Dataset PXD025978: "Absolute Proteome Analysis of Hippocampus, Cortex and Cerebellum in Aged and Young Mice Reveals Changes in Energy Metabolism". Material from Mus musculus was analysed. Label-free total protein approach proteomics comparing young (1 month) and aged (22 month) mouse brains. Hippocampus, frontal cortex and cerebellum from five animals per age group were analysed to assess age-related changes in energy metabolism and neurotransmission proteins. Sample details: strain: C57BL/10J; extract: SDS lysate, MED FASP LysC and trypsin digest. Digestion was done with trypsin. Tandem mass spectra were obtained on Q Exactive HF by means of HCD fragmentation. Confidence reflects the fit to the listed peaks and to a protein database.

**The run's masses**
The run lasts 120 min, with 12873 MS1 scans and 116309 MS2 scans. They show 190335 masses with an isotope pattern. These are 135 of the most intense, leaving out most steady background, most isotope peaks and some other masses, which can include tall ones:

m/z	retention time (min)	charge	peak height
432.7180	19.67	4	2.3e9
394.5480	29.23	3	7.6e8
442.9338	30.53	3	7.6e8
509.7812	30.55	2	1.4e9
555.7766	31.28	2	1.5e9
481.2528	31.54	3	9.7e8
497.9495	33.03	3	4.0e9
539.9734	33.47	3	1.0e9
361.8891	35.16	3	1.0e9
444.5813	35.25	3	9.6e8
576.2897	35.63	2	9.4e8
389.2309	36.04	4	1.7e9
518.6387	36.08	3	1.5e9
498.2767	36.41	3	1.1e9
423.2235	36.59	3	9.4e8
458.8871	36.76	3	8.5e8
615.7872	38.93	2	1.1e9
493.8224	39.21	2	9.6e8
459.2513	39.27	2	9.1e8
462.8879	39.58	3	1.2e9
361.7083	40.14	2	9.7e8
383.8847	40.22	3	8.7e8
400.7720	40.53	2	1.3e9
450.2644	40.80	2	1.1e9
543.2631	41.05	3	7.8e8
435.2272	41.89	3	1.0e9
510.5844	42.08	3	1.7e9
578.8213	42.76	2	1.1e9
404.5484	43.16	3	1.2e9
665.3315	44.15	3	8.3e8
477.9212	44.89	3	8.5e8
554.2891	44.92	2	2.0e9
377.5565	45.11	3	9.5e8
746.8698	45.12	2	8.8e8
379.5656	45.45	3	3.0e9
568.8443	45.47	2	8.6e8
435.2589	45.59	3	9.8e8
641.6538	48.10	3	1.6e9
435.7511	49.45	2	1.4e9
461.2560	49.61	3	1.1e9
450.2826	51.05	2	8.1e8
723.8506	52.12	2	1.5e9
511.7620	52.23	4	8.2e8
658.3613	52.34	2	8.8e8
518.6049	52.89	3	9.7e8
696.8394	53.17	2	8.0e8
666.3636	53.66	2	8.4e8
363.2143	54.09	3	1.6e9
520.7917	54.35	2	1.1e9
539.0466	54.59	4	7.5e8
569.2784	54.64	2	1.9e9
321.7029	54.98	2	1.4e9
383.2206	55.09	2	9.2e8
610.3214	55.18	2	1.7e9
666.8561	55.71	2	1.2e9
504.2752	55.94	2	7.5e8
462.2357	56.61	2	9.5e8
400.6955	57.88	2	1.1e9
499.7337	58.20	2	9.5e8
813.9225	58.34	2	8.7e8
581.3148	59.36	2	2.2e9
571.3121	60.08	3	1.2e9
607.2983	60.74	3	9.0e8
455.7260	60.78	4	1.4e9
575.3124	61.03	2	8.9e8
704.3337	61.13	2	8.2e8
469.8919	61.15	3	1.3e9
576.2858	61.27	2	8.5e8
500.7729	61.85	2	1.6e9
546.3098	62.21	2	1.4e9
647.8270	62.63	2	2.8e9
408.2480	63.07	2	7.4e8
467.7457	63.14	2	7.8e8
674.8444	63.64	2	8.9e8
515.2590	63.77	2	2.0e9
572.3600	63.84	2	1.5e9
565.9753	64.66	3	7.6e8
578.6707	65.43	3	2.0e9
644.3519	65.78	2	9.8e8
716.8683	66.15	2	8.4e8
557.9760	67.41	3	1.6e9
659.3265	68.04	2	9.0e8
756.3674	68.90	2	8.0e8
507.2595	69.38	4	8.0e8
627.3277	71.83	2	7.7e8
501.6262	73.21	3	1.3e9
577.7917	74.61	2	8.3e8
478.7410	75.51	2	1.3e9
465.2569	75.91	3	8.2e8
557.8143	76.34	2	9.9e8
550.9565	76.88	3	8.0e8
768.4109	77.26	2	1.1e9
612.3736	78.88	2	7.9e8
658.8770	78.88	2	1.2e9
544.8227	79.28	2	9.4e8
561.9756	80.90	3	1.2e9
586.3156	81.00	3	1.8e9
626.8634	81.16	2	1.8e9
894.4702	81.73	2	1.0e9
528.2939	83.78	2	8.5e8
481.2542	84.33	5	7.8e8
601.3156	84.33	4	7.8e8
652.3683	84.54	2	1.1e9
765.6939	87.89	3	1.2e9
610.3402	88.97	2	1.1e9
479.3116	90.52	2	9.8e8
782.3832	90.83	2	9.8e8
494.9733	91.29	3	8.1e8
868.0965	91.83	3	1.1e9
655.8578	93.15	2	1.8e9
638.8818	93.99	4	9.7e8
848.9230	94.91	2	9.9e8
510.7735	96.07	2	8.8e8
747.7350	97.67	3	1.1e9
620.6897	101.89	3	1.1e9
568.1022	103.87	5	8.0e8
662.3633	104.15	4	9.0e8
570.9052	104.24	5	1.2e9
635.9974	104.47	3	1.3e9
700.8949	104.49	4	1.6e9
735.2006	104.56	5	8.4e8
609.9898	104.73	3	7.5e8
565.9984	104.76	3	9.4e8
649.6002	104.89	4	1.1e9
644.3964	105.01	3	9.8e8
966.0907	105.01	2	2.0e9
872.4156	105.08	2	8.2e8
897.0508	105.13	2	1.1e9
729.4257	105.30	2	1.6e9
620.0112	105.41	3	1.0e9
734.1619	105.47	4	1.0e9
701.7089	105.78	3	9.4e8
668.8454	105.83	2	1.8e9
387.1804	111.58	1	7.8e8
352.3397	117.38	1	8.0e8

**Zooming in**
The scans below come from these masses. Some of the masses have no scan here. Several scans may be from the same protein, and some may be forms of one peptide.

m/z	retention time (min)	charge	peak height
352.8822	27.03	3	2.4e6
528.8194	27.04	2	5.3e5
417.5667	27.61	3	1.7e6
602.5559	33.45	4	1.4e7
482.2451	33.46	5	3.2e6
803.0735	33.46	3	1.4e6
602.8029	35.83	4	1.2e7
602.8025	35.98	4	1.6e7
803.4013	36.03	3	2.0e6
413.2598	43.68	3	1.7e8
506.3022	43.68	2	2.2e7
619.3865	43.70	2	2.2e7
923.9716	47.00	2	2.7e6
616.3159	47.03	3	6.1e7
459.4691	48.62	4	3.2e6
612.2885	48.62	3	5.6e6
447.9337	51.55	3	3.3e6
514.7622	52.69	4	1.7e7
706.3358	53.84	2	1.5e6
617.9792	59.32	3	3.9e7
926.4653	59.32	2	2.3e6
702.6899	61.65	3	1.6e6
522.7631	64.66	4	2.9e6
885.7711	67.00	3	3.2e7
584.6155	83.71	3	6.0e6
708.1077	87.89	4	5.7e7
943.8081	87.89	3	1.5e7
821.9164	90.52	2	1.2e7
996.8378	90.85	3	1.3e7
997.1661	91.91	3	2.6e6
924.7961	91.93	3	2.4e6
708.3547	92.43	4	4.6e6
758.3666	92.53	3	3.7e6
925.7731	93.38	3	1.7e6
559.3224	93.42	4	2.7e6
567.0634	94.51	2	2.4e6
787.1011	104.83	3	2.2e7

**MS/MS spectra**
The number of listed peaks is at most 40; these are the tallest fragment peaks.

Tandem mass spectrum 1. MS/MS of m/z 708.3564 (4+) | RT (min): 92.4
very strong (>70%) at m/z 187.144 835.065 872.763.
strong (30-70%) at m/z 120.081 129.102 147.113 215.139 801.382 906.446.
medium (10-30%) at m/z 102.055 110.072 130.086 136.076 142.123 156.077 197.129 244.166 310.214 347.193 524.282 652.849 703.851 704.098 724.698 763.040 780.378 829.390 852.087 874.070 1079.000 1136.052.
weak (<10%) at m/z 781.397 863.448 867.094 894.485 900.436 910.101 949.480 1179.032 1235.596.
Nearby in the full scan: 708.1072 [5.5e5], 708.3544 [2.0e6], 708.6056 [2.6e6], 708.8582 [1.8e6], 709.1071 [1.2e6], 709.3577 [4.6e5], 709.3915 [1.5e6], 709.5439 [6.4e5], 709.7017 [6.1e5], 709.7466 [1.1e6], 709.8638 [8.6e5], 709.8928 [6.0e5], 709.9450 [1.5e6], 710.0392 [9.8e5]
Identified fragments: {"835.065": "y21³⁺", "872.763": "y22³⁺", "187.144": "a2", "906.446": "y23³⁺", "215.139": "b2", "147.113": "y1", "129.102": "y1-H2O", "801.382": "y20³⁺", "763.040": "y19³⁺", "197.129": "b2-H2O", "130.086": "y1-NH3", "703.851": "p-H2O⁴⁺", "347.193": "y3", "724.698": "y18³⁺", "102.055": "imm. E", "310.214": "b3-H2O", "704.098": "p-NH3⁴⁺", "780.378": "y13²⁺"}
Assignment: ITITN[Deamidated]DQNRLTPEEIERMVNDAEK - outside chance, 15%; else ITITNDQN[Deamidated]RLTPEEIERMVNDAEK - outside chance, 15%; else ITITNDQNRLTPEEIERMVNDAEK via the M+1 peak - outside chance, 5%

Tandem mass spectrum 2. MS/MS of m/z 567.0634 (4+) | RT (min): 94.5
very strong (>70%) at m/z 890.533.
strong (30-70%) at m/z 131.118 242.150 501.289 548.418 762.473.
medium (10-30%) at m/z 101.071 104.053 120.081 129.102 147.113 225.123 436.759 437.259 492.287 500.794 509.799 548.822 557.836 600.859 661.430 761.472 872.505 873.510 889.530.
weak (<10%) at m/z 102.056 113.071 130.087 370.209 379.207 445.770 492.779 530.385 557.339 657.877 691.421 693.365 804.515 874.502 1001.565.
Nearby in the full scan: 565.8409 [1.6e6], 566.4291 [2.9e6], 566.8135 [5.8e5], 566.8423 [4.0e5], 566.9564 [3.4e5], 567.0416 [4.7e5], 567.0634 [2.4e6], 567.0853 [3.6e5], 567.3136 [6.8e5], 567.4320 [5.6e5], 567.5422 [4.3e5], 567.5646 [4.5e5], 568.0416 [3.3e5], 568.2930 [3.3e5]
Identified fragments: {"242.150": "b2", "225.123": "b2-NH3", "147.113": "y1", "492.287": "b4", "120.081": "imm. F", "101.071": "a1", "129.102": "y1-H2O", "104.053": "imm. M", "600.859": "y10²⁺", "691.421": "y5", "130.087": "y1-NH3", "657.877": "y11²⁺", "102.056": "imm. E", "804.515": "y6", "379.207": "b3"}
Assignment: QLHIPTMENGPELILRFQK via the M+1 peak - probable, 90%

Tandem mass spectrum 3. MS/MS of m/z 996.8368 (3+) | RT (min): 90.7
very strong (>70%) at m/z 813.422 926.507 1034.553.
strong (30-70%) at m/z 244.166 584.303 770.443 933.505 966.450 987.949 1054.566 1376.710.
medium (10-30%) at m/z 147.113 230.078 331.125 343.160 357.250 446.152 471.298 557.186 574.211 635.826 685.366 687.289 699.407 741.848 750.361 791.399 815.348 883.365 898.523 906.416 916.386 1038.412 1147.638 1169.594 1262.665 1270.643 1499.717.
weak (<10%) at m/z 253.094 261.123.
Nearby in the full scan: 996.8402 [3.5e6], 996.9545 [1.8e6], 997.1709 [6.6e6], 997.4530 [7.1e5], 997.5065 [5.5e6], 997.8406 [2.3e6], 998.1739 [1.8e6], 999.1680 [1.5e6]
Identified fragments: {"1034.553": "y9", "926.507": "b8", "813.422": "b7", "244.166": "y2", "1054.566": "b9", "1376.710": "y12", "933.505": "y8", "770.443": "y7", "685.366": "b6", "1169.594": "b10", "699.407": "y6", "1147.638": "y10", "1499.717": "b13", "1262.665": "y11", "750.361": "b13²⁺", "446.152": "int DTND", "343.160": "int NDI", "471.298": "y4", "147.113": "y1", "230.078": "int ND", "357.250": "y3", "331.125": "int DTN", "1270.643": "b11", "741.848": "b13-NH3²⁺", "635.826": "b11²⁺"}
Assignment: NAREITQIQDTNDINDITYADLNLPK - secure, 99%

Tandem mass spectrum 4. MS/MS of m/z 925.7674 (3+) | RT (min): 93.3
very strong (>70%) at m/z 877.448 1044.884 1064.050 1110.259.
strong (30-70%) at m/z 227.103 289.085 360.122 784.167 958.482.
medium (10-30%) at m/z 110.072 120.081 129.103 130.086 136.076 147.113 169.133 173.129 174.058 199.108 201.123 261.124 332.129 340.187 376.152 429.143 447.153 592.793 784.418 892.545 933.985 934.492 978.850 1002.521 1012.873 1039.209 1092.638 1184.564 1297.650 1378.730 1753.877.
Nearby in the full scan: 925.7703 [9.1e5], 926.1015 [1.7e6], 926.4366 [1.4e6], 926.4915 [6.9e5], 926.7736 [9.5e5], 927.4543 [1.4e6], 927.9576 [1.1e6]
Identified fragments: {"877.448": "y16²⁺", "1064.050": "y19²⁺", "289.085": "b2", "360.122": "b3", "447.153": "b4", "261.124": "int PY", "174.058": "b1", "934.492": "y17²⁺ M+1", "110.072": "imm. H", "147.113": "y1", "1753.877": "y16", "892.545": "y7", "136.076": "imm. Y", "129.103": "y1-H2O", "173.129": "int SI-CO", "332.129": "a3", "201.123": "int SI", "376.152": "int DPY", "1378.730": "y13", "1092.638": "y9", "429.143": "b4-H2O", "933.985": "y17²⁺", "130.086": "y1-NH3"}
Assignment: [Acetyl]-MDASSDPYLPYDGGGDSIPLRELHK - probable, 90%

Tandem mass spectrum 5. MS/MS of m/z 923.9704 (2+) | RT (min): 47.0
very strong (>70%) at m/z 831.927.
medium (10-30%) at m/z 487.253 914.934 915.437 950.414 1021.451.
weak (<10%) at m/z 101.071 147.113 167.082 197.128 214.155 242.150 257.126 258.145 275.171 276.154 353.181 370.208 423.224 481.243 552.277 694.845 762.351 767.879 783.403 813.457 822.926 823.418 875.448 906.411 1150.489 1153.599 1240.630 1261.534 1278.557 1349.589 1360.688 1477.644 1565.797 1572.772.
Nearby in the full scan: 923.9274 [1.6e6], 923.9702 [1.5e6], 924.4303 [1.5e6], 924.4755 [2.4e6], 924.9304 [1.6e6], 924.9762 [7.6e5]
Identified fragments: {"831.927": "y16²⁺", "487.253": "y4", "1240.630": "y12", "275.171": "y2", "823.418": "y16-NH3²⁺", "101.071": "imm. Q", "875.448": "y17²⁺", "822.926": "y16-H2O²⁺", "258.145": "y2-NH3", "1565.797": "y15", "783.403": "y15²⁺", "1360.688": "b14", "1153.599": "y11", "1572.772": "b16", "147.113": "y1", "423.224": "int PPEV", "167.082": "b2-H2O", "813.457": "y7"}
Assignment: PSPPEVSGPADRGIPDQK - secure, 99%

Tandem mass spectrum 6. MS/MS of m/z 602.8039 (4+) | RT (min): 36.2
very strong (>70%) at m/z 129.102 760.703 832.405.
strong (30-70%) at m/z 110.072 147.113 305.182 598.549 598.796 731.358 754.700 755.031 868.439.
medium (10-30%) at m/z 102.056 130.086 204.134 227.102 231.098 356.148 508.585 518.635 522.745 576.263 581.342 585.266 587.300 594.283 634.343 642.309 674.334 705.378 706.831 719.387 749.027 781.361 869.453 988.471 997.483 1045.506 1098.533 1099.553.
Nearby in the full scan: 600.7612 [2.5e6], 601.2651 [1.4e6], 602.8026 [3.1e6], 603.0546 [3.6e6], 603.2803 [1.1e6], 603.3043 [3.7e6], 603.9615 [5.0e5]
Identified fragments: {"760.703": "y21³⁺", "129.102": "y1-H2O", "755.031": "b21³⁺ M+1", "598.796": "p-NH3⁴⁺ M+1", "147.113": "y1", "754.700": "b21³⁺", "110.072": "imm. H", "868.439": "y8", "598.549": "p-NH3⁴⁺", "305.182": "y3", "997.483": "y9", "231.098": "int TE", "227.102": "int PE", "204.134": "y2", "705.378": "y7", "1098.533": "y10", "781.361": "y14²⁺", "634.343": "y6", "587.300": "b11²⁺", "130.086": "y1-NH3", "102.056": "imm. E"}
Assignment: KPAPRAPEPN[Deamidated]NHTEYASIETGK - uncertain, 55%; else KPAPRAPEPNN[Deamidated]HTEYASIETGK - uncertain, 40%

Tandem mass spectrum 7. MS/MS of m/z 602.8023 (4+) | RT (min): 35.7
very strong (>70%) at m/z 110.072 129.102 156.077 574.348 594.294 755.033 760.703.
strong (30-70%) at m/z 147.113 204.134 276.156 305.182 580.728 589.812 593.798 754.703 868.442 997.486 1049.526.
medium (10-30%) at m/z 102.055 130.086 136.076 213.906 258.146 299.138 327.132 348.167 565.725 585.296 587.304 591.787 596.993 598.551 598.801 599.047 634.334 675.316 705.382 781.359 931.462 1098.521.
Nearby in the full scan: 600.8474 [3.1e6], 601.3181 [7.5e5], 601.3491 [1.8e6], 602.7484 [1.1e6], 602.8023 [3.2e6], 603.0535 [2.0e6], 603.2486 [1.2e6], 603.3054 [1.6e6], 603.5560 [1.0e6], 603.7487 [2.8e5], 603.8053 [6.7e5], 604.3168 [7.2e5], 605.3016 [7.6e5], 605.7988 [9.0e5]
Identified fragments: {"129.102": "y1-H2O", "755.033": "b21³⁺ M+1", "760.703": "y21³⁺", "110.072": "imm. H", "147.113": "y1", "754.703": "b21³⁺", "868.442": "y8", "204.134": "y2", "997.486": "y9", "305.182": "y3", "136.076": "imm. Y", "598.801": "p-NH3⁴⁺ M+1", "1098.521": "y10", "599.047": "p-NH3⁴⁺ M+2", "598.551": "p-NH3⁴⁺", "130.086": "y1-NH3", "705.382": "y7", "587.304": "b11²⁺", "634.334": "y6", "327.132": "int PN[Deamidated]N", "675.316": "y12²⁺", "102.055": "imm. E", "781.359": "y14²⁺"}
Assignment: KPAPRAPEPN[Deamidated]NHTEYASIETGK - favoured, 80%; else KPAPRAPEPNN[Deamidated]HTEYASIETGK - outside chance, 15%

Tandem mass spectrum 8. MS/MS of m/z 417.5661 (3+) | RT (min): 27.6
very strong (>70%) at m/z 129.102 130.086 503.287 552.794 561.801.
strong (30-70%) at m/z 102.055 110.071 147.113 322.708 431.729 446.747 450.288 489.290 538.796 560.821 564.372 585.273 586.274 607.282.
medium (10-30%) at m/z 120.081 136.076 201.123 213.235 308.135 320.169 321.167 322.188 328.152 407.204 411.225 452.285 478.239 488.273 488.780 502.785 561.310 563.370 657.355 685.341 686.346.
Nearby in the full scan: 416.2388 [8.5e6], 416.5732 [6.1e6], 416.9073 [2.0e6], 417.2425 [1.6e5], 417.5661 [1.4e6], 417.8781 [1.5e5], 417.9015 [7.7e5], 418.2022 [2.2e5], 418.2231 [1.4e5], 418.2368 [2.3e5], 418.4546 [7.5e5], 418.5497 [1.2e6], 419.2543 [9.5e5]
Identified fragments: {"129.102": "y1-H2O", "552.794": "b9²⁺", "130.086": "y1-NH3", "147.113": "y1", "322.708": "y5²⁺", "538.796": "y9-H2O²⁺", "607.282": "b5", "431.729": "b7²⁺", "102.055": "imm. E", "478.239": "b4", "136.076": "imm. Y", "407.204": "b3", "320.169": "b2", "488.273": "b8²⁺"}
Assignment: RYSAEVRLEK - secure, 99%

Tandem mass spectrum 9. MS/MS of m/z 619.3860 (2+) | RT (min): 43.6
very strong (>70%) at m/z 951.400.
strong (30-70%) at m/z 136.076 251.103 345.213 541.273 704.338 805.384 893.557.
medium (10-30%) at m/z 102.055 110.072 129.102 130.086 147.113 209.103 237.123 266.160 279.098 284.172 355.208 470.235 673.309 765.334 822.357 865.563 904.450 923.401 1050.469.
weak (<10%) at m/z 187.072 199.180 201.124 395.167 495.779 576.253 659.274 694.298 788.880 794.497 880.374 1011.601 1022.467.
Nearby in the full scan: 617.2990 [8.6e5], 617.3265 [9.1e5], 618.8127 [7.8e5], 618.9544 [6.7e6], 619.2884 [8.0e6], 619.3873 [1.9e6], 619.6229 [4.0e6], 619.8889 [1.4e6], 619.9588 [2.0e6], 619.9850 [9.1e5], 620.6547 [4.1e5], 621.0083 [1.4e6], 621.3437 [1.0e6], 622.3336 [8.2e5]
Identified fragments: {"893.557": "b8", "345.213": "y3", "147.113": "y1", "129.102": "y1-H2O", "130.086": "y1-NH3", "865.563": "a8", "1011.601": "y9", "199.180": "a2"}
Assignment: LIPRNTVVPTK - probable, 90%

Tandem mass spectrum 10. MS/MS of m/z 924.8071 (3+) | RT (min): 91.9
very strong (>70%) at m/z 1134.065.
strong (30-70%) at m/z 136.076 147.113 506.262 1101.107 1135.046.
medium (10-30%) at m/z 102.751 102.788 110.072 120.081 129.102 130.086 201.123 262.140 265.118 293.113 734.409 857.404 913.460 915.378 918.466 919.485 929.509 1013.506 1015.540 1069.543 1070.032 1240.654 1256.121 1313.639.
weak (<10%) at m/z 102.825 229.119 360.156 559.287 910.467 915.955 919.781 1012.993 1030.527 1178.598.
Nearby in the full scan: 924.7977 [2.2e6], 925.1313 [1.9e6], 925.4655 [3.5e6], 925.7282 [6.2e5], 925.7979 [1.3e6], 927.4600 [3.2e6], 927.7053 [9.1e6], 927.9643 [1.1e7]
Identified fragments: -
Assignment: not identified

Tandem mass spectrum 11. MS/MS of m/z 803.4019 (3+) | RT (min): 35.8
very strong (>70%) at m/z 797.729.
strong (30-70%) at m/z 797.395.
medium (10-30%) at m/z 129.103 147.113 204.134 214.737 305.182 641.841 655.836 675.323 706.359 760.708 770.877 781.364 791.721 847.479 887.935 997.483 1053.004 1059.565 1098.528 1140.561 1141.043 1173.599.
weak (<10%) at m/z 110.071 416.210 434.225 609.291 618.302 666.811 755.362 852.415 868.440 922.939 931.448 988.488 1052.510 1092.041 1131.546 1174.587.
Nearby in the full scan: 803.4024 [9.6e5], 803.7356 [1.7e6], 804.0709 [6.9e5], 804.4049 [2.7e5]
Identified fragments: {"797.729": "p-NH3³⁺", "797.395": "p-H2O³⁺", "305.182": "y3", "706.359": "b13²⁺", "1059.565": "b10", "1098.528": "y10", "1140.561": "y21²⁺", "129.103": "y1-H2O", "781.364": "y14²⁺", "847.479": "b8", "655.836": "b12²⁺", "997.483": "y9", "675.323": "y12²⁺", "204.134": "y2", "770.877": "b14²⁺", "147.113": "y1", "760.708": "y21³⁺", "1173.599": "b11", "887.935": "b16²⁺", "922.939": "b17-NH3²⁺", "852.415": "b15²⁺", "1131.546": "b21²⁺", "618.302": "y11²⁺", "609.291": "y11-H2O²⁺", "666.811": "y12-NH3²⁺", "1052.510": "b19²⁺", "1092.041": "y20²⁺", "434.225": "y4", "931.448": "b17²⁺", "110.071": "imm. H", "416.210": "y4-H2O", "868.440": "y8"}
Assignment: KPAPRAPEPN[Deamidated]NHTEYASIETGK - probable, 95%; else KPAPRAPEPNN[Deamidated]HTEYASIETGK - outside chance, 5%

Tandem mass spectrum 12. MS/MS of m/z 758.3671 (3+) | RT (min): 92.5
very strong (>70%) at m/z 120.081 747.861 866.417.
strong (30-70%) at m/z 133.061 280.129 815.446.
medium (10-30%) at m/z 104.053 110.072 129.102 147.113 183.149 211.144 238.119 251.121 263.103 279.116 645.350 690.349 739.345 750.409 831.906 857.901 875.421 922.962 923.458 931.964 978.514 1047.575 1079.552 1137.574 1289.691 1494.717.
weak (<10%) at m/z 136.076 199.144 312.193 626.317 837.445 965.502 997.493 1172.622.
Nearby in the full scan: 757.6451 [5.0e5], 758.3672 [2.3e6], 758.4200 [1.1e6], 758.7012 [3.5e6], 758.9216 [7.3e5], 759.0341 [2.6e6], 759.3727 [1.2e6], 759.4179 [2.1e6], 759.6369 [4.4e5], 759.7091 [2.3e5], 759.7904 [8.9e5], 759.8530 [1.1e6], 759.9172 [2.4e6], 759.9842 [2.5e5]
Identified fragments: {"747.861": "b13²⁺", "120.081": "imm. F", "866.417": "b16-H2O²⁺", "133.061": "y1", "280.129": "y2", "923.458": "b17-NH3²⁺", "875.421": "b16²⁺", "831.906": "b15²⁺", "922.962": "b17-H2O²⁺", "1494.717": "b13", "104.053": "imm. M", "251.121": "int MF-CO", "263.103": "y2-NH3", "739.345": "b13-NH3²⁺", "690.349": "b12²⁺", "279.116": "int MF", "110.072": "imm. H", "931.964": "b17²⁺", "1137.574": "b10", "965.502": "b8", "997.493": "b18²⁺", "626.317": "b11²⁺", "837.445": "b7"}
Assignment: DILRHMAQTANQDPASIMFN - secure, 99%

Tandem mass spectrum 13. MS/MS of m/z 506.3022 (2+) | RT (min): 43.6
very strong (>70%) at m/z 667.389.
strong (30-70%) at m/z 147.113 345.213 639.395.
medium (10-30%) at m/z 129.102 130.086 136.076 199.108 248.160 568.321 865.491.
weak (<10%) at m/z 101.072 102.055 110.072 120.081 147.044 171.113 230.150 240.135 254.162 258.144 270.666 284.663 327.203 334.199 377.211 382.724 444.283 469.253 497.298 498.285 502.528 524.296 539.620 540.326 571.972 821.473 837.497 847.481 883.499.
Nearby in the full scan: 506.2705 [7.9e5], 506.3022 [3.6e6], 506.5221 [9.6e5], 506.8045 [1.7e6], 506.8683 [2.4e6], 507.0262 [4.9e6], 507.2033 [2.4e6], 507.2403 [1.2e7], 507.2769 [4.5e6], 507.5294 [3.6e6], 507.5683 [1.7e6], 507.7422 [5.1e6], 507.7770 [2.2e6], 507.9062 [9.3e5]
Compared with scan 9, the neutral mass is about 226.17 Da lighter. The two peak together, so the shorter may have broken off the longer in the ion source. The peaks in common include scan 9's y1 and y3. Shifted by that mass: scan 9's b8 to 667.389 (b6 here).
Identified fragments: {"667.389": "b6", "345.213": "y3", "147.113": "y1", "639.395": "a6", "129.102": "y1-H2O", "568.321": "b5", "130.086": "y1-NH3", "248.160": "y2", "199.108": "int PT", "865.491": "b8", "497.298": "p-H2O²⁺", "327.203": "y3-H2O", "837.497": "a8", "171.113": "int PT-CO", "847.481": "b8-H2O", "284.663": "b5²⁺", "382.724": "b7²⁺", "540.326": "a5", "444.283": "y4", "469.253": "b4", "230.150": "y2-H2O", "334.199": "b6²⁺", "254.162": "b2"}
Assignment: PRNTVVPTK - secure, 99%

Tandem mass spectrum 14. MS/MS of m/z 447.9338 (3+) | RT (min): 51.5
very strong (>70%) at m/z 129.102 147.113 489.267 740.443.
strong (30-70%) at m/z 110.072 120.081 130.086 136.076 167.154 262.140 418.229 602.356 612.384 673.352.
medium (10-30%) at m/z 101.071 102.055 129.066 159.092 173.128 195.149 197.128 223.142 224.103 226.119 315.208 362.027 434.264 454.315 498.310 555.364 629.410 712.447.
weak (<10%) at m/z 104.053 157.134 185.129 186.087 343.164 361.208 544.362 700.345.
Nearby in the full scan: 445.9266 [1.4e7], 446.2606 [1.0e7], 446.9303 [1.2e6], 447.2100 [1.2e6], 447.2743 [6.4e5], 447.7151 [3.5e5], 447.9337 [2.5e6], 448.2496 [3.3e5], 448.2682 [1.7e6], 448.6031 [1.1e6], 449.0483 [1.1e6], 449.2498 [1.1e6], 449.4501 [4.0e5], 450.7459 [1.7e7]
Identified fragments: {"740.443": "b7", "489.267": "y5", "147.113": "y1", "129.102": "y1-H2O", "262.140": "y2", "130.086": "y1-NH3", "418.229": "y4", "602.356": "y6", "612.384": "b6", "101.071": "imm. Q", "712.447": "a7", "454.315": "b4", "555.364": "b5", "129.066": "int AG", "157.134": "int IA-CO", "186.087": "int GQ", "343.164": "int AGVD", "361.208": "y3", "185.129": "int IA"}
Assignment: IRIATGQIAGVDK - secure, 99%

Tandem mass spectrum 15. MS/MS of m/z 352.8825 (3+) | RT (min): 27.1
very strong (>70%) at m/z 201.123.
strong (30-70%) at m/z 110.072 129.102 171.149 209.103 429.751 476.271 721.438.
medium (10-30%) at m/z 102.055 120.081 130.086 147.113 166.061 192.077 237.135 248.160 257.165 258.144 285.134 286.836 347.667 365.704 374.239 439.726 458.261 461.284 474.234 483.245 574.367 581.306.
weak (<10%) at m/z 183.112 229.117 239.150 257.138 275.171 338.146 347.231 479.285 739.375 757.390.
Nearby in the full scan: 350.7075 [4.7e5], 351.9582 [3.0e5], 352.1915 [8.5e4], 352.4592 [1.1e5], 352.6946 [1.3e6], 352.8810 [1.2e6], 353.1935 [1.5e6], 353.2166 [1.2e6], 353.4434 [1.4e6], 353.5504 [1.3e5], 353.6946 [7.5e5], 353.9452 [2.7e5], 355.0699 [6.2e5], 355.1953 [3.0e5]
Identified fragments: {"110.072": "imm. H", "721.438": "y6", "429.751": "y7²⁺", "129.102": "y1-H2O", "171.149": "a2", "147.113": "y1", "248.160": "y2", "574.367": "y5", "286.836": "y7³⁺", "130.086": "y1-NH3", "461.284": "y4", "120.081": "imm. F", "479.285": "y8²⁺"}
Assignment: VVHFLGRTK - secure, 99%

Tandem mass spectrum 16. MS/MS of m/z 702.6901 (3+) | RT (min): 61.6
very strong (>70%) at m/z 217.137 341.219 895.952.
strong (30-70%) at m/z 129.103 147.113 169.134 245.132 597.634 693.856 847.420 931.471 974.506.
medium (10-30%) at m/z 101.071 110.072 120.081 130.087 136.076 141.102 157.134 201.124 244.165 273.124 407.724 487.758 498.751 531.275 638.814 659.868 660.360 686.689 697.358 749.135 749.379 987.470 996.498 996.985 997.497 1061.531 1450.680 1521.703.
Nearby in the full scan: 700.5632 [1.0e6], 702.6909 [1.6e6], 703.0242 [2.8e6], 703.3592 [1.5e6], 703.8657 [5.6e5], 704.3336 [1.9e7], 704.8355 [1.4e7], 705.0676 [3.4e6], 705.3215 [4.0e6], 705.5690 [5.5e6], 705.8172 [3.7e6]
Identified fragments: {"341.219": "y3", "895.952": "y17²⁺", "217.137": "a2", "931.471": "y18²⁺", "245.132": "b2", "597.634": "y17³⁺", "147.113": "y1", "847.420": "y16²⁺", "129.103": "y1-H2O", "244.165": "y2", "498.751": "y10²⁺", "130.087": "y1-NH3", "201.124": "int LS", "996.985": "y19²⁺", "996.498": "y10", "638.814": "b12-H2O²⁺"}
Assignment: IMAPPERDLSPSEGDVAPPK - probable, 90%

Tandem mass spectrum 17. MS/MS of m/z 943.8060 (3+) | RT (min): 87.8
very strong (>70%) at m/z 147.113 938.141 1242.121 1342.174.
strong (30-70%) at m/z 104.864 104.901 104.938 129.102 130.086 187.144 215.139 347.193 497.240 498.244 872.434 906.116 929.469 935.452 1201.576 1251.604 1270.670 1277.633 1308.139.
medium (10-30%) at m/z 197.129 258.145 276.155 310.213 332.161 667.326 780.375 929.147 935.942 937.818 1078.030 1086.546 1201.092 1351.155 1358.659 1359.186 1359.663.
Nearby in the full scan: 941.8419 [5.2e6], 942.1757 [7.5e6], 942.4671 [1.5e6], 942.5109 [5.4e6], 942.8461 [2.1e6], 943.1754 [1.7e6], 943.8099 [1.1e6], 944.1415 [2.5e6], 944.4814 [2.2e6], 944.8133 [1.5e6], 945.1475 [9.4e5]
Identified fragments: {"147.113": "y1", "938.141": "p-NH3³⁺", "1242.121": "b21²⁺", "1342.174": "b23²⁺", "1251.604": "y21²⁺", "215.139": "b2", "129.102": "y1-H2O", "347.193": "y3", "906.116": "y23³⁺", "187.144": "a2", "130.086": "y1-NH3", "1277.633": "b22²⁺", "1308.139": "y22²⁺", "872.434": "y22³⁺", "1270.670": "b11", "937.818": "p-H2O³⁺", "276.155": "y2", "780.375": "y13²⁺", "1086.546": "y18²⁺", "310.213": "b3-H2O", "258.145": "y2-H2O", "197.129": "b2-H2O", "1358.659": "y23²⁺", "1078.030": "b18²⁺", "667.326": "y11²⁺", "1201.092": "y20²⁺"}
Assignment: ITITNDQNRLTPEEIERMVNDAEK - probable, 90%

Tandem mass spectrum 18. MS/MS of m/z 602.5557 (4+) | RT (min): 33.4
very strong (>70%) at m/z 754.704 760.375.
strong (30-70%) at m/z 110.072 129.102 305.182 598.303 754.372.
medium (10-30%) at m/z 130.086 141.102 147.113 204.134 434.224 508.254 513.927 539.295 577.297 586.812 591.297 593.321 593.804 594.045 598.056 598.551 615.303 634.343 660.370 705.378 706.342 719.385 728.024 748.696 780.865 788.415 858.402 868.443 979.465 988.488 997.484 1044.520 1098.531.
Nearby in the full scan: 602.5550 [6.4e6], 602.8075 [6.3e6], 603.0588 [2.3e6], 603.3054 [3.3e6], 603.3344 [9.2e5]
Relative to scan 11, this peptide measures about 0.99 Da lighter. Shared peaks include scan 11's y1, y2, y3, y4, y8, y9 and y10. Moved by the same mass, divided by the ion's charge: that scan's y14²⁺ to 780.865, y21³⁺ to 760.375.
Identified fragments: {"760.375": "y21³⁺", "754.704": "b21³⁺ M+1", "129.102": "y1-H2O", "754.372": "b21³⁺", "110.072": "imm. H", "598.303": "p-NH3⁴⁺", "305.182": "y3", "868.443": "y8", "598.551": "p-NH3⁴⁺ M+1", "204.134": "y2", "997.484": "y9", "147.113": "y1", "1098.531": "y10", "586.812": "b11²⁺", "705.378": "y7", "728.024": "y20³⁺", "634.343": "y6", "598.056": "p-H2O⁴⁺", "513.927": "b14³⁺", "780.865": "y14²⁺", "434.224": "y4", "130.086": "y1-NH3", "979.465": "y9-H2O"}
Assignment: KPAPRAPEPNNHTEYASIETGK - secure, 99%

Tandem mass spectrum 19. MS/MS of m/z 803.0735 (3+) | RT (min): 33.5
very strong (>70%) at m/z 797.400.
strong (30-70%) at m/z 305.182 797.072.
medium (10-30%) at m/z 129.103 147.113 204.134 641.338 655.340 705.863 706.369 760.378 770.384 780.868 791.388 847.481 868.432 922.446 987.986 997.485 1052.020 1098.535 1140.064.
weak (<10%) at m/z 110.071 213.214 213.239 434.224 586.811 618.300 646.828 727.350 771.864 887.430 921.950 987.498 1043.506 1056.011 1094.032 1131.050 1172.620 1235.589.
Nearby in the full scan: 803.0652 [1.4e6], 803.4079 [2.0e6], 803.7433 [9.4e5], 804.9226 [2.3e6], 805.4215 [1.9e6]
Same neutral mass as scan 18, in a different charge state and at about the same time. The peaks in common include that scan's y2, y3, y4, y8, y9, y10, y14²⁺ and y21³⁺.
Identified fragments: {"797.400": "p-NH3³⁺", "797.072": "p-H2O³⁺", "305.182": "y3", "847.481": "b8", "1098.535": "y10", "1140.064": "y21²⁺", "129.103": "y1-H2O", "204.134": "y2", "780.868": "y14²⁺", "655.340": "b12²⁺", "1052.020": "b19²⁺", "997.485": "y9", "760.378": "y21³⁺", "147.113": "y1", "868.432": "y8", "706.369": "b13²⁺ M+1", "770.384": "b14²⁺", "922.446": "b17-NH3²⁺", "705.863": "b13²⁺", "887.430": "b16²⁺", "434.224": "y4", "1043.506": "b19-NH3²⁺", "1056.011": "y19²⁺", "921.950": "b17-H2O²⁺", "110.071": "imm. H", "618.300": "y11²⁺", "1235.589": "y11", "586.811": "b11²⁺", "1172.620": "b11", "987.498": "b18²⁺", "1094.032": "b20-NH3²⁺", "1131.050": "b21²⁺", "771.864": "y14-H2O²⁺", "646.828": "b12-NH3²⁺"}
Assignment: KPAPRAPEPNNHTEYASIETGK - secure, 99%

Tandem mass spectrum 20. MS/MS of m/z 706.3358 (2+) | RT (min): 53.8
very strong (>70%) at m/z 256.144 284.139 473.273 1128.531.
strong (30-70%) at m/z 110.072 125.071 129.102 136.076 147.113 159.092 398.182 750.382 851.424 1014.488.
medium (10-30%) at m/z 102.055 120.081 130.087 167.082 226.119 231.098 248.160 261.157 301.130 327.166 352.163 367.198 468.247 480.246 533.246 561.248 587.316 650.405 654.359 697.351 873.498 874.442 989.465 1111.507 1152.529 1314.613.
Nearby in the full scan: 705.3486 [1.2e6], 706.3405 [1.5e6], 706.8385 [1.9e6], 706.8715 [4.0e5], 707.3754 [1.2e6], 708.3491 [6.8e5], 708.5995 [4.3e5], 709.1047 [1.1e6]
Identified fragments: {"1128.531": "y9", "473.273": "y4", "256.144": "a2", "284.139": "b2", "851.424": "y7", "398.182": "b3", "129.102": "y1-H2O", "1014.488": "y8", "136.076": "imm. Y", "147.113": "y1", "750.382": "y6", "159.092": "imm. W", "587.316": "y5", "1314.613": "y10", "130.087": "y1-NH3", "248.160": "y2", "226.119": "int PQ", "1111.507": "y9-NH3", "327.166": "int PQT", "301.130": "int WN", "561.248": "b4"}
Assignment: PWNYTYNPQTK - secure, 99%

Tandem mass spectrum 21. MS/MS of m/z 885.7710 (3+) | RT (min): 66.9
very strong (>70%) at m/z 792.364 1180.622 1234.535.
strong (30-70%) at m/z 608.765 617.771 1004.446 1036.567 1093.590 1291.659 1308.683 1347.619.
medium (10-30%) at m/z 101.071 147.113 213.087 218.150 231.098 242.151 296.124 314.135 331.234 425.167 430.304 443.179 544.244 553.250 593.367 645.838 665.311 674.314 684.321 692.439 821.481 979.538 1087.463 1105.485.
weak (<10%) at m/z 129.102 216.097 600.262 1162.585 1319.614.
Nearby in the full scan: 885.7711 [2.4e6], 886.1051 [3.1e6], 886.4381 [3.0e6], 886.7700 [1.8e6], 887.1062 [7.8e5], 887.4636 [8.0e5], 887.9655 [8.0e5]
Identified fragments: {"1234.535": "b11", "792.364": "b7", "1180.622": "y12", "1093.590": "y11", "617.771": "b11²⁺", "1347.619": "b12", "1308.683": "y13", "608.765": "b11-H2O²⁺", "1004.446": "b9", "1291.659": "y13-NH3", "1036.567": "y10", "544.244": "b10-H2O²⁺", "443.179": "int EPDT", "979.538": "y9", "331.234": "y3", "218.150": "y2", "553.250": "b10²⁺", "593.367": "y5", "101.071": "imm. Q", "213.087": "int PD", "674.314": "b12²⁺", "645.838": "y13-H2O²⁺", "1105.485": "b10", "147.113": "y1", "430.304": "y4", "231.098": "int TE", "314.135": "int SEP", "242.151": "int IQ", "296.124": "int SEP-H2O", "684.321": "int PDTEIQ", "692.439": "y6", "665.311": "b12-H2O²⁺", "821.481": "y7", "129.102": "y1-H2O", "216.097": "int QS"}
Assignment: FQRGSSEPDTEIQSGGGTEVYVLAK - secure, 99%

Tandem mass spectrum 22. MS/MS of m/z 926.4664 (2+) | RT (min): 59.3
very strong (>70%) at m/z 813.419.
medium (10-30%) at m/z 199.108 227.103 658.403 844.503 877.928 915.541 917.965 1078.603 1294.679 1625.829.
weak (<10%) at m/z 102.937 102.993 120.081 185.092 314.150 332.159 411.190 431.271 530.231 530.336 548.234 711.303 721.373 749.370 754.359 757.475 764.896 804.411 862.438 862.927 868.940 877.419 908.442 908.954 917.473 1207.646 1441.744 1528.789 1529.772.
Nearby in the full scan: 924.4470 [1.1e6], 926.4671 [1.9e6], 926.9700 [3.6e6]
Identified fragments: {"813.419": "y14²⁺", "227.103": "b2", "1294.679": "y11", "1078.603": "y9", "1625.829": "y14", "915.541": "y8", "844.503": "y7", "199.108": "a2", "917.965": "p-NH3²⁺", "658.403": "y5", "1207.646": "y10", "804.411": "y14-H2O²⁺", "917.473": "p-H2O²⁺", "1441.744": "y12", "314.150": "int PSF-H2O", "548.234": "int PSFSE", "868.940": "y15-H2O²⁺", "721.373": "y12²⁺", "757.475": "y6", "764.896": "y13²⁺", "530.336": "y4", "1528.789": "y13", "431.271": "y3", "332.159": "int PSF", "185.092": "int PS", "120.081": "imm. F", "711.303": "int PSFSEY", "411.190": "b4"}
Assignment: PEPSFSEYASVQVQRK - secure, 99%

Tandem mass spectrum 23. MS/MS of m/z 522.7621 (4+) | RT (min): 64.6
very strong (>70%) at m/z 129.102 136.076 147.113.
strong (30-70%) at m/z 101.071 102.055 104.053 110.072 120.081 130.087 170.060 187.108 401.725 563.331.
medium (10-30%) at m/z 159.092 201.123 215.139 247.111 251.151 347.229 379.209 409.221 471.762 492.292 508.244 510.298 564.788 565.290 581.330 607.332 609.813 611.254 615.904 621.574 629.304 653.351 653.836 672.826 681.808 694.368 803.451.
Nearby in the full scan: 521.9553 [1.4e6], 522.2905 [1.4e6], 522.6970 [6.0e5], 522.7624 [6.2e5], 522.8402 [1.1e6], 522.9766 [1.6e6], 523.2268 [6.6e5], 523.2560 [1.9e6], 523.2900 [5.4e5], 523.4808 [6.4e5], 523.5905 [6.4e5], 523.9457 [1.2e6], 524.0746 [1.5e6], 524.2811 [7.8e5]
Identified fragments: {"136.076": "imm. Y", "147.113": "y1", "129.102": "y1-H2O", "130.087": "y1-NH3", "102.055": "a1", "581.330": "y5", "508.244": "b8²⁺", "629.304": "b10²⁺", "672.826": "b11²⁺", "565.290": "b9²⁺ M+1", "510.298": "y4", "564.788": "b9²⁺", "347.229": "y3"}
Assignment: ERIDTRN[Deamidated]ELESYAYSLK - probable, 90%

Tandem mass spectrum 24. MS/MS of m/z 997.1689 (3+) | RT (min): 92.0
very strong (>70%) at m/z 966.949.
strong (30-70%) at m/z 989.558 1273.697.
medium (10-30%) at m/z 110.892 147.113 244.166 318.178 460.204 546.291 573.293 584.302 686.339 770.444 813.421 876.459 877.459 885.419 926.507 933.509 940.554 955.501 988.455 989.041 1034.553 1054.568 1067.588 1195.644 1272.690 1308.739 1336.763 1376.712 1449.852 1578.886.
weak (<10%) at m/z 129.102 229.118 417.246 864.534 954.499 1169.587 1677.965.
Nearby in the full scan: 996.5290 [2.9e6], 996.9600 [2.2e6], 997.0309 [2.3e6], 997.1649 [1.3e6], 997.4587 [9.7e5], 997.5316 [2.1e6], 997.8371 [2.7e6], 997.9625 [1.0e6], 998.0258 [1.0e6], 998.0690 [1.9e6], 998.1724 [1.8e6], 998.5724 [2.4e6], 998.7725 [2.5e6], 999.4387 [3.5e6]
Identified fragments: {"1034.553": "y9", "926.507": "b8", "813.421": "b7", "244.166": "y2", "1054.568": "b9", "147.113": "y1", "1376.712": "y12", "933.509": "y8", "770.444": "y7", "1169.587": "b10", "129.102": "y1-H2O"}
Assignment: NAREITQIQDTNDINDITYADLNLPK via the M+1 peak - favoured, 65%; else NAREITQIQDTN[Deamidated]DINDITYADLNLPK - outside chance, 20%

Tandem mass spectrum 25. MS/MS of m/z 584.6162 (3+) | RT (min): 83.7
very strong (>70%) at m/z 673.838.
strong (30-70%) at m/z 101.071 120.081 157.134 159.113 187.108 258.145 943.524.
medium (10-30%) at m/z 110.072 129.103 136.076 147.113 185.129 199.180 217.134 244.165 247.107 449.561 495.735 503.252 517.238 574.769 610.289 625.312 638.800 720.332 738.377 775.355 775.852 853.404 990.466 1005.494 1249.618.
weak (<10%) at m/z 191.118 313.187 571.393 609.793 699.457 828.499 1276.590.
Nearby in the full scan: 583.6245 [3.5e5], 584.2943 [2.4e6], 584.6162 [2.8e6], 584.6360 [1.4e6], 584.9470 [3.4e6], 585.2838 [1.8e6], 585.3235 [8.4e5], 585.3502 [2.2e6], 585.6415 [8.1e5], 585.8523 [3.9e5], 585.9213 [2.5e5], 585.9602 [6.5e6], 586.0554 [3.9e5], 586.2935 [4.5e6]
Identified fragments: {"157.134": "a2", "120.081": "imm. F", "101.071": "imm. Q", "775.852": "y13-NH3²⁺", "638.800": "y11²⁺", "738.377": "y5", "853.404": "y6", "720.332": "y12²⁺", "110.072": "imm. H", "990.466": "y7", "136.076": "imm. Y", "185.129": "b2", "495.735": "y7²⁺", "775.355": "y13-H2O²⁺", "610.289": "y10²⁺", "574.769": "y9²⁺", "1276.590": "y11", "313.187": "b3"}
Assignment: AIQYGASAHDWMFRV - secure, 99%
Probably mixed in: LLDEQLAVLR (2+), giving y5 571.393, y6 699.457, y7 828.499, y8 943.524

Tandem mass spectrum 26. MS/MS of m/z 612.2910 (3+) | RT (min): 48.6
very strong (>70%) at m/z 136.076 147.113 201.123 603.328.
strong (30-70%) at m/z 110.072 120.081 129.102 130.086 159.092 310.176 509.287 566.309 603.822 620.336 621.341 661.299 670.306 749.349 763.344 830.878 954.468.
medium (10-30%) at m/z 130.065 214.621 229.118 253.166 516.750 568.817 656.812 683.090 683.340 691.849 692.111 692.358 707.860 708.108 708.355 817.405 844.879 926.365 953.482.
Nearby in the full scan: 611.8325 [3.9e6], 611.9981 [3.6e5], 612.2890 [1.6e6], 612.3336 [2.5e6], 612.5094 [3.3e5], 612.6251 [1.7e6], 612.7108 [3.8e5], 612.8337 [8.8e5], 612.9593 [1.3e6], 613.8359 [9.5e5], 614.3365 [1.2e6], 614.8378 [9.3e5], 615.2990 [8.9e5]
Identified fragments: {"136.076": "imm. Y", "147.113": "y1", "129.102": "y1-H2O", "670.306": "b12²⁺", "763.344": "b13²⁺", "159.092": "imm. W", "130.086": "y1-NH3", "661.299": "b12-H2O²⁺", "310.176": "y2", "830.878": "y14-H2O²⁺", "844.879": "b14²⁺", "214.621": "b3²⁺", "516.750": "b9²⁺"}
Assignment: RRDSAPYGEYGSWYK - probable, 90%

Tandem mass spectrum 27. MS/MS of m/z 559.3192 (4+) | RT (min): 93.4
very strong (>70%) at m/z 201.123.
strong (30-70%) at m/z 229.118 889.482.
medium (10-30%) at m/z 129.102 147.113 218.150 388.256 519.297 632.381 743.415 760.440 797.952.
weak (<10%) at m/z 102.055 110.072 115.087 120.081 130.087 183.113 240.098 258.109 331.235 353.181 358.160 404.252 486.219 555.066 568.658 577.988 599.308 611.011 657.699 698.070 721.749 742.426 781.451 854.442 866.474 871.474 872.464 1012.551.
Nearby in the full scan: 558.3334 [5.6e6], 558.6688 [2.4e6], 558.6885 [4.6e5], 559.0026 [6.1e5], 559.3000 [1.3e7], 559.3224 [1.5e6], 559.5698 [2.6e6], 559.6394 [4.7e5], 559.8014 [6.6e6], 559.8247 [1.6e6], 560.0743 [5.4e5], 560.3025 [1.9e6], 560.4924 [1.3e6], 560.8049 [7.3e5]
Identified fragments: {"797.952": "b15²⁺", "147.113": "y1", "129.102": "y1-H2O", "130.087": "y1-NH3", "110.072": "imm. H", "698.070": "y19³⁺", "866.474": "b16²⁺", "577.988": "b16³⁺", "102.055": "imm. E", "404.252": "y4", "115.087": "a2", "555.066": "p-NH3⁴⁺", "611.011": "b17³⁺", "721.749": "y20³⁺"}
Assignment: AALADVLRRLAISEDHVASVK - probable, 90%
Probably mixed in: DLEQLMGIAK (2+), giving y2 218.150, b2 229.118, y3 331.235, b3 358.160, y4 388.256, b4 486.219, y5 519.297, b5 599.308, y6 632.381, y7 760.440, y8 889.482

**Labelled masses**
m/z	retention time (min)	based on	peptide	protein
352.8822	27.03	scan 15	VVHFLGRTK	Gyg1
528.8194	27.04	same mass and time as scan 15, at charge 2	VVHFLGRTK	Gyg1
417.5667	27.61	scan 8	RYSAEVRLEK	Cracdl
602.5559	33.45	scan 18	KPAPRAPEPNNHTEYASIETGK	Ptpns1
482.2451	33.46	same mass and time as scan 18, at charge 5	KPAPRAPEPNNHTEYASIETGK	Ptpns1
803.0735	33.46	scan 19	KPAPRAPEPNNHTEYASIETGK	Ptpns1
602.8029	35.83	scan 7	KPAPRAPEPN[Deamidated]NHTEYASIETGK (site uncertain)	Ptpns1
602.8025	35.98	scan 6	KPAPRAPEPN[Deamidated]NHTEYASIETGK (site uncertain)	Ptpns1
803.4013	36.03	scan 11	KPAPRAPEPN[Deamidated]NHTEYASIETGK (site uncertain)	Ptpns1
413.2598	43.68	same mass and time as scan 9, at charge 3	LIPRNTVVPTK	Hspa5
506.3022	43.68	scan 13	PRNTVVPTK	Hspa5
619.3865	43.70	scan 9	LIPRNTVVPTK	Hspa5
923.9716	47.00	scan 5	PSPPEVSGPADRGIPDQK	Ptpns1
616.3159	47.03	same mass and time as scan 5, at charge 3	PSPPEVSGPADRGIPDQK	Ptpns1
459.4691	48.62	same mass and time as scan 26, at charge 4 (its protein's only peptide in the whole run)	RRDSAPYGEYGSWYK	Klc2 (rests on one peptide)
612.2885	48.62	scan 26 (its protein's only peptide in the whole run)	RRDSAPYGEYGSWYK	Klc2 (rests on one peptide)
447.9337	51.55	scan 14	IRIATGQIAGVDK	Eml4
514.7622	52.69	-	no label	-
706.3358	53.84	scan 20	PWNYTYNPQTK	Gyg1
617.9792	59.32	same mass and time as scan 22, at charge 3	PEPSFSEYASVQVQRK	Ptpns1
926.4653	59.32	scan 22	PEPSFSEYASVQVQRK	Ptpns1
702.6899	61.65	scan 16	IMAPPERDLSPSEGDVAPPK	Cracdl
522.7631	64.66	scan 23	ERIDTRN[Deamidated]ELESYAYSLK	Hspa5
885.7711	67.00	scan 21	FQRGSSEPDTEIQSGGGTEVYVLAK	Ptpns1
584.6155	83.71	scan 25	AIQYGASAHDWMFRV	Bcat2
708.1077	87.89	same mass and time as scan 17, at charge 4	ITITNDQNRLTPEEIERMVNDAEK	Hspa5
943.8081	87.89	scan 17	ITITNDQNRLTPEEIERMVNDAEK	Hspa5
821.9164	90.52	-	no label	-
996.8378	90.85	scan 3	NAREITQIQDTNDINDITYADLNLPK	Ptpns1
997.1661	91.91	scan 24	NAREITQIQDTNDINDITYADLNLPK via the M+1 peak (uncertain)	Ptpns1
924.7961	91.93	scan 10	no label	-
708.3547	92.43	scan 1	ITITN[Deamidated]DQNRLTPEEIERMVNDAEK (only a guess)	Hspa5, if the peptide is right
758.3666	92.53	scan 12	DILRHMAQTANQDPASIMFN	Clcn3 (or a close relative)
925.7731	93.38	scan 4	[Acetyl]-MDASSDPYLPYDGGGDSIPLRELHK	Clcn3 (or a close relative)
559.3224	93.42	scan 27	AALADVLRRLAISEDHVASVK	Eml4
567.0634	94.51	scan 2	QLHIPTMENGPELILRFQK via the M+1 peak	Bcat2
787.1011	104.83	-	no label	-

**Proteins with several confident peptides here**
- Scans 2 and 25: 2 peptides of Branched-chain-amino-acid aminotransferase, mitochondrial (Bcat2, O35855). These scans cover residues 357-375 and 379-393 of its 393 residues.
- Scans 3, 5, 6, 7, 11, 18, 19, 21, 22 and 24: 5 peptides of Tyrosine-protein phosphatase non-receptor type substrate 1 (Ptpns1, Q2M4I8). These scans cover residues 124-166, 418-443, 446-467 and 494-509 of its 509 residues.
- Scans 4 and 12: 2 peptides of Isoform 4 of H(+)/Cl(-) exchange transporter 3 (Clcn3, P51791-4). These scans cover residues 1-25 and 772-791 of its 791 residues. Each could also come from a close relative.
- Scans 8 and 16: 2 peptides of Capping protein inhibiting regulator of actin like (Cracdl, E9Q3M9). These scans cover residues 603-622 and 916-925 of its 1175 residues.
- Scans 9, 13, 17 and 23: 4 peptides of Endoplasmic reticulum chaperone BiP (Hspa5, P20029). These scans cover residues 437-447, 525-548 and 558-574 of its 655 residues. Scan 1 may belong here too.
- Scans 14 and 27: 2 peptides of Echinoderm microtubule-associated protein-like 4 (Eml4, Q3UMY5). These scans cover residues 43-63 and 333-345 of its 988 residues.
- Scans 15 and 20: 2 peptides of Glycogenin-1 (Gyg1, Q9R062). These scans cover residues 210-229 of its 333 residues.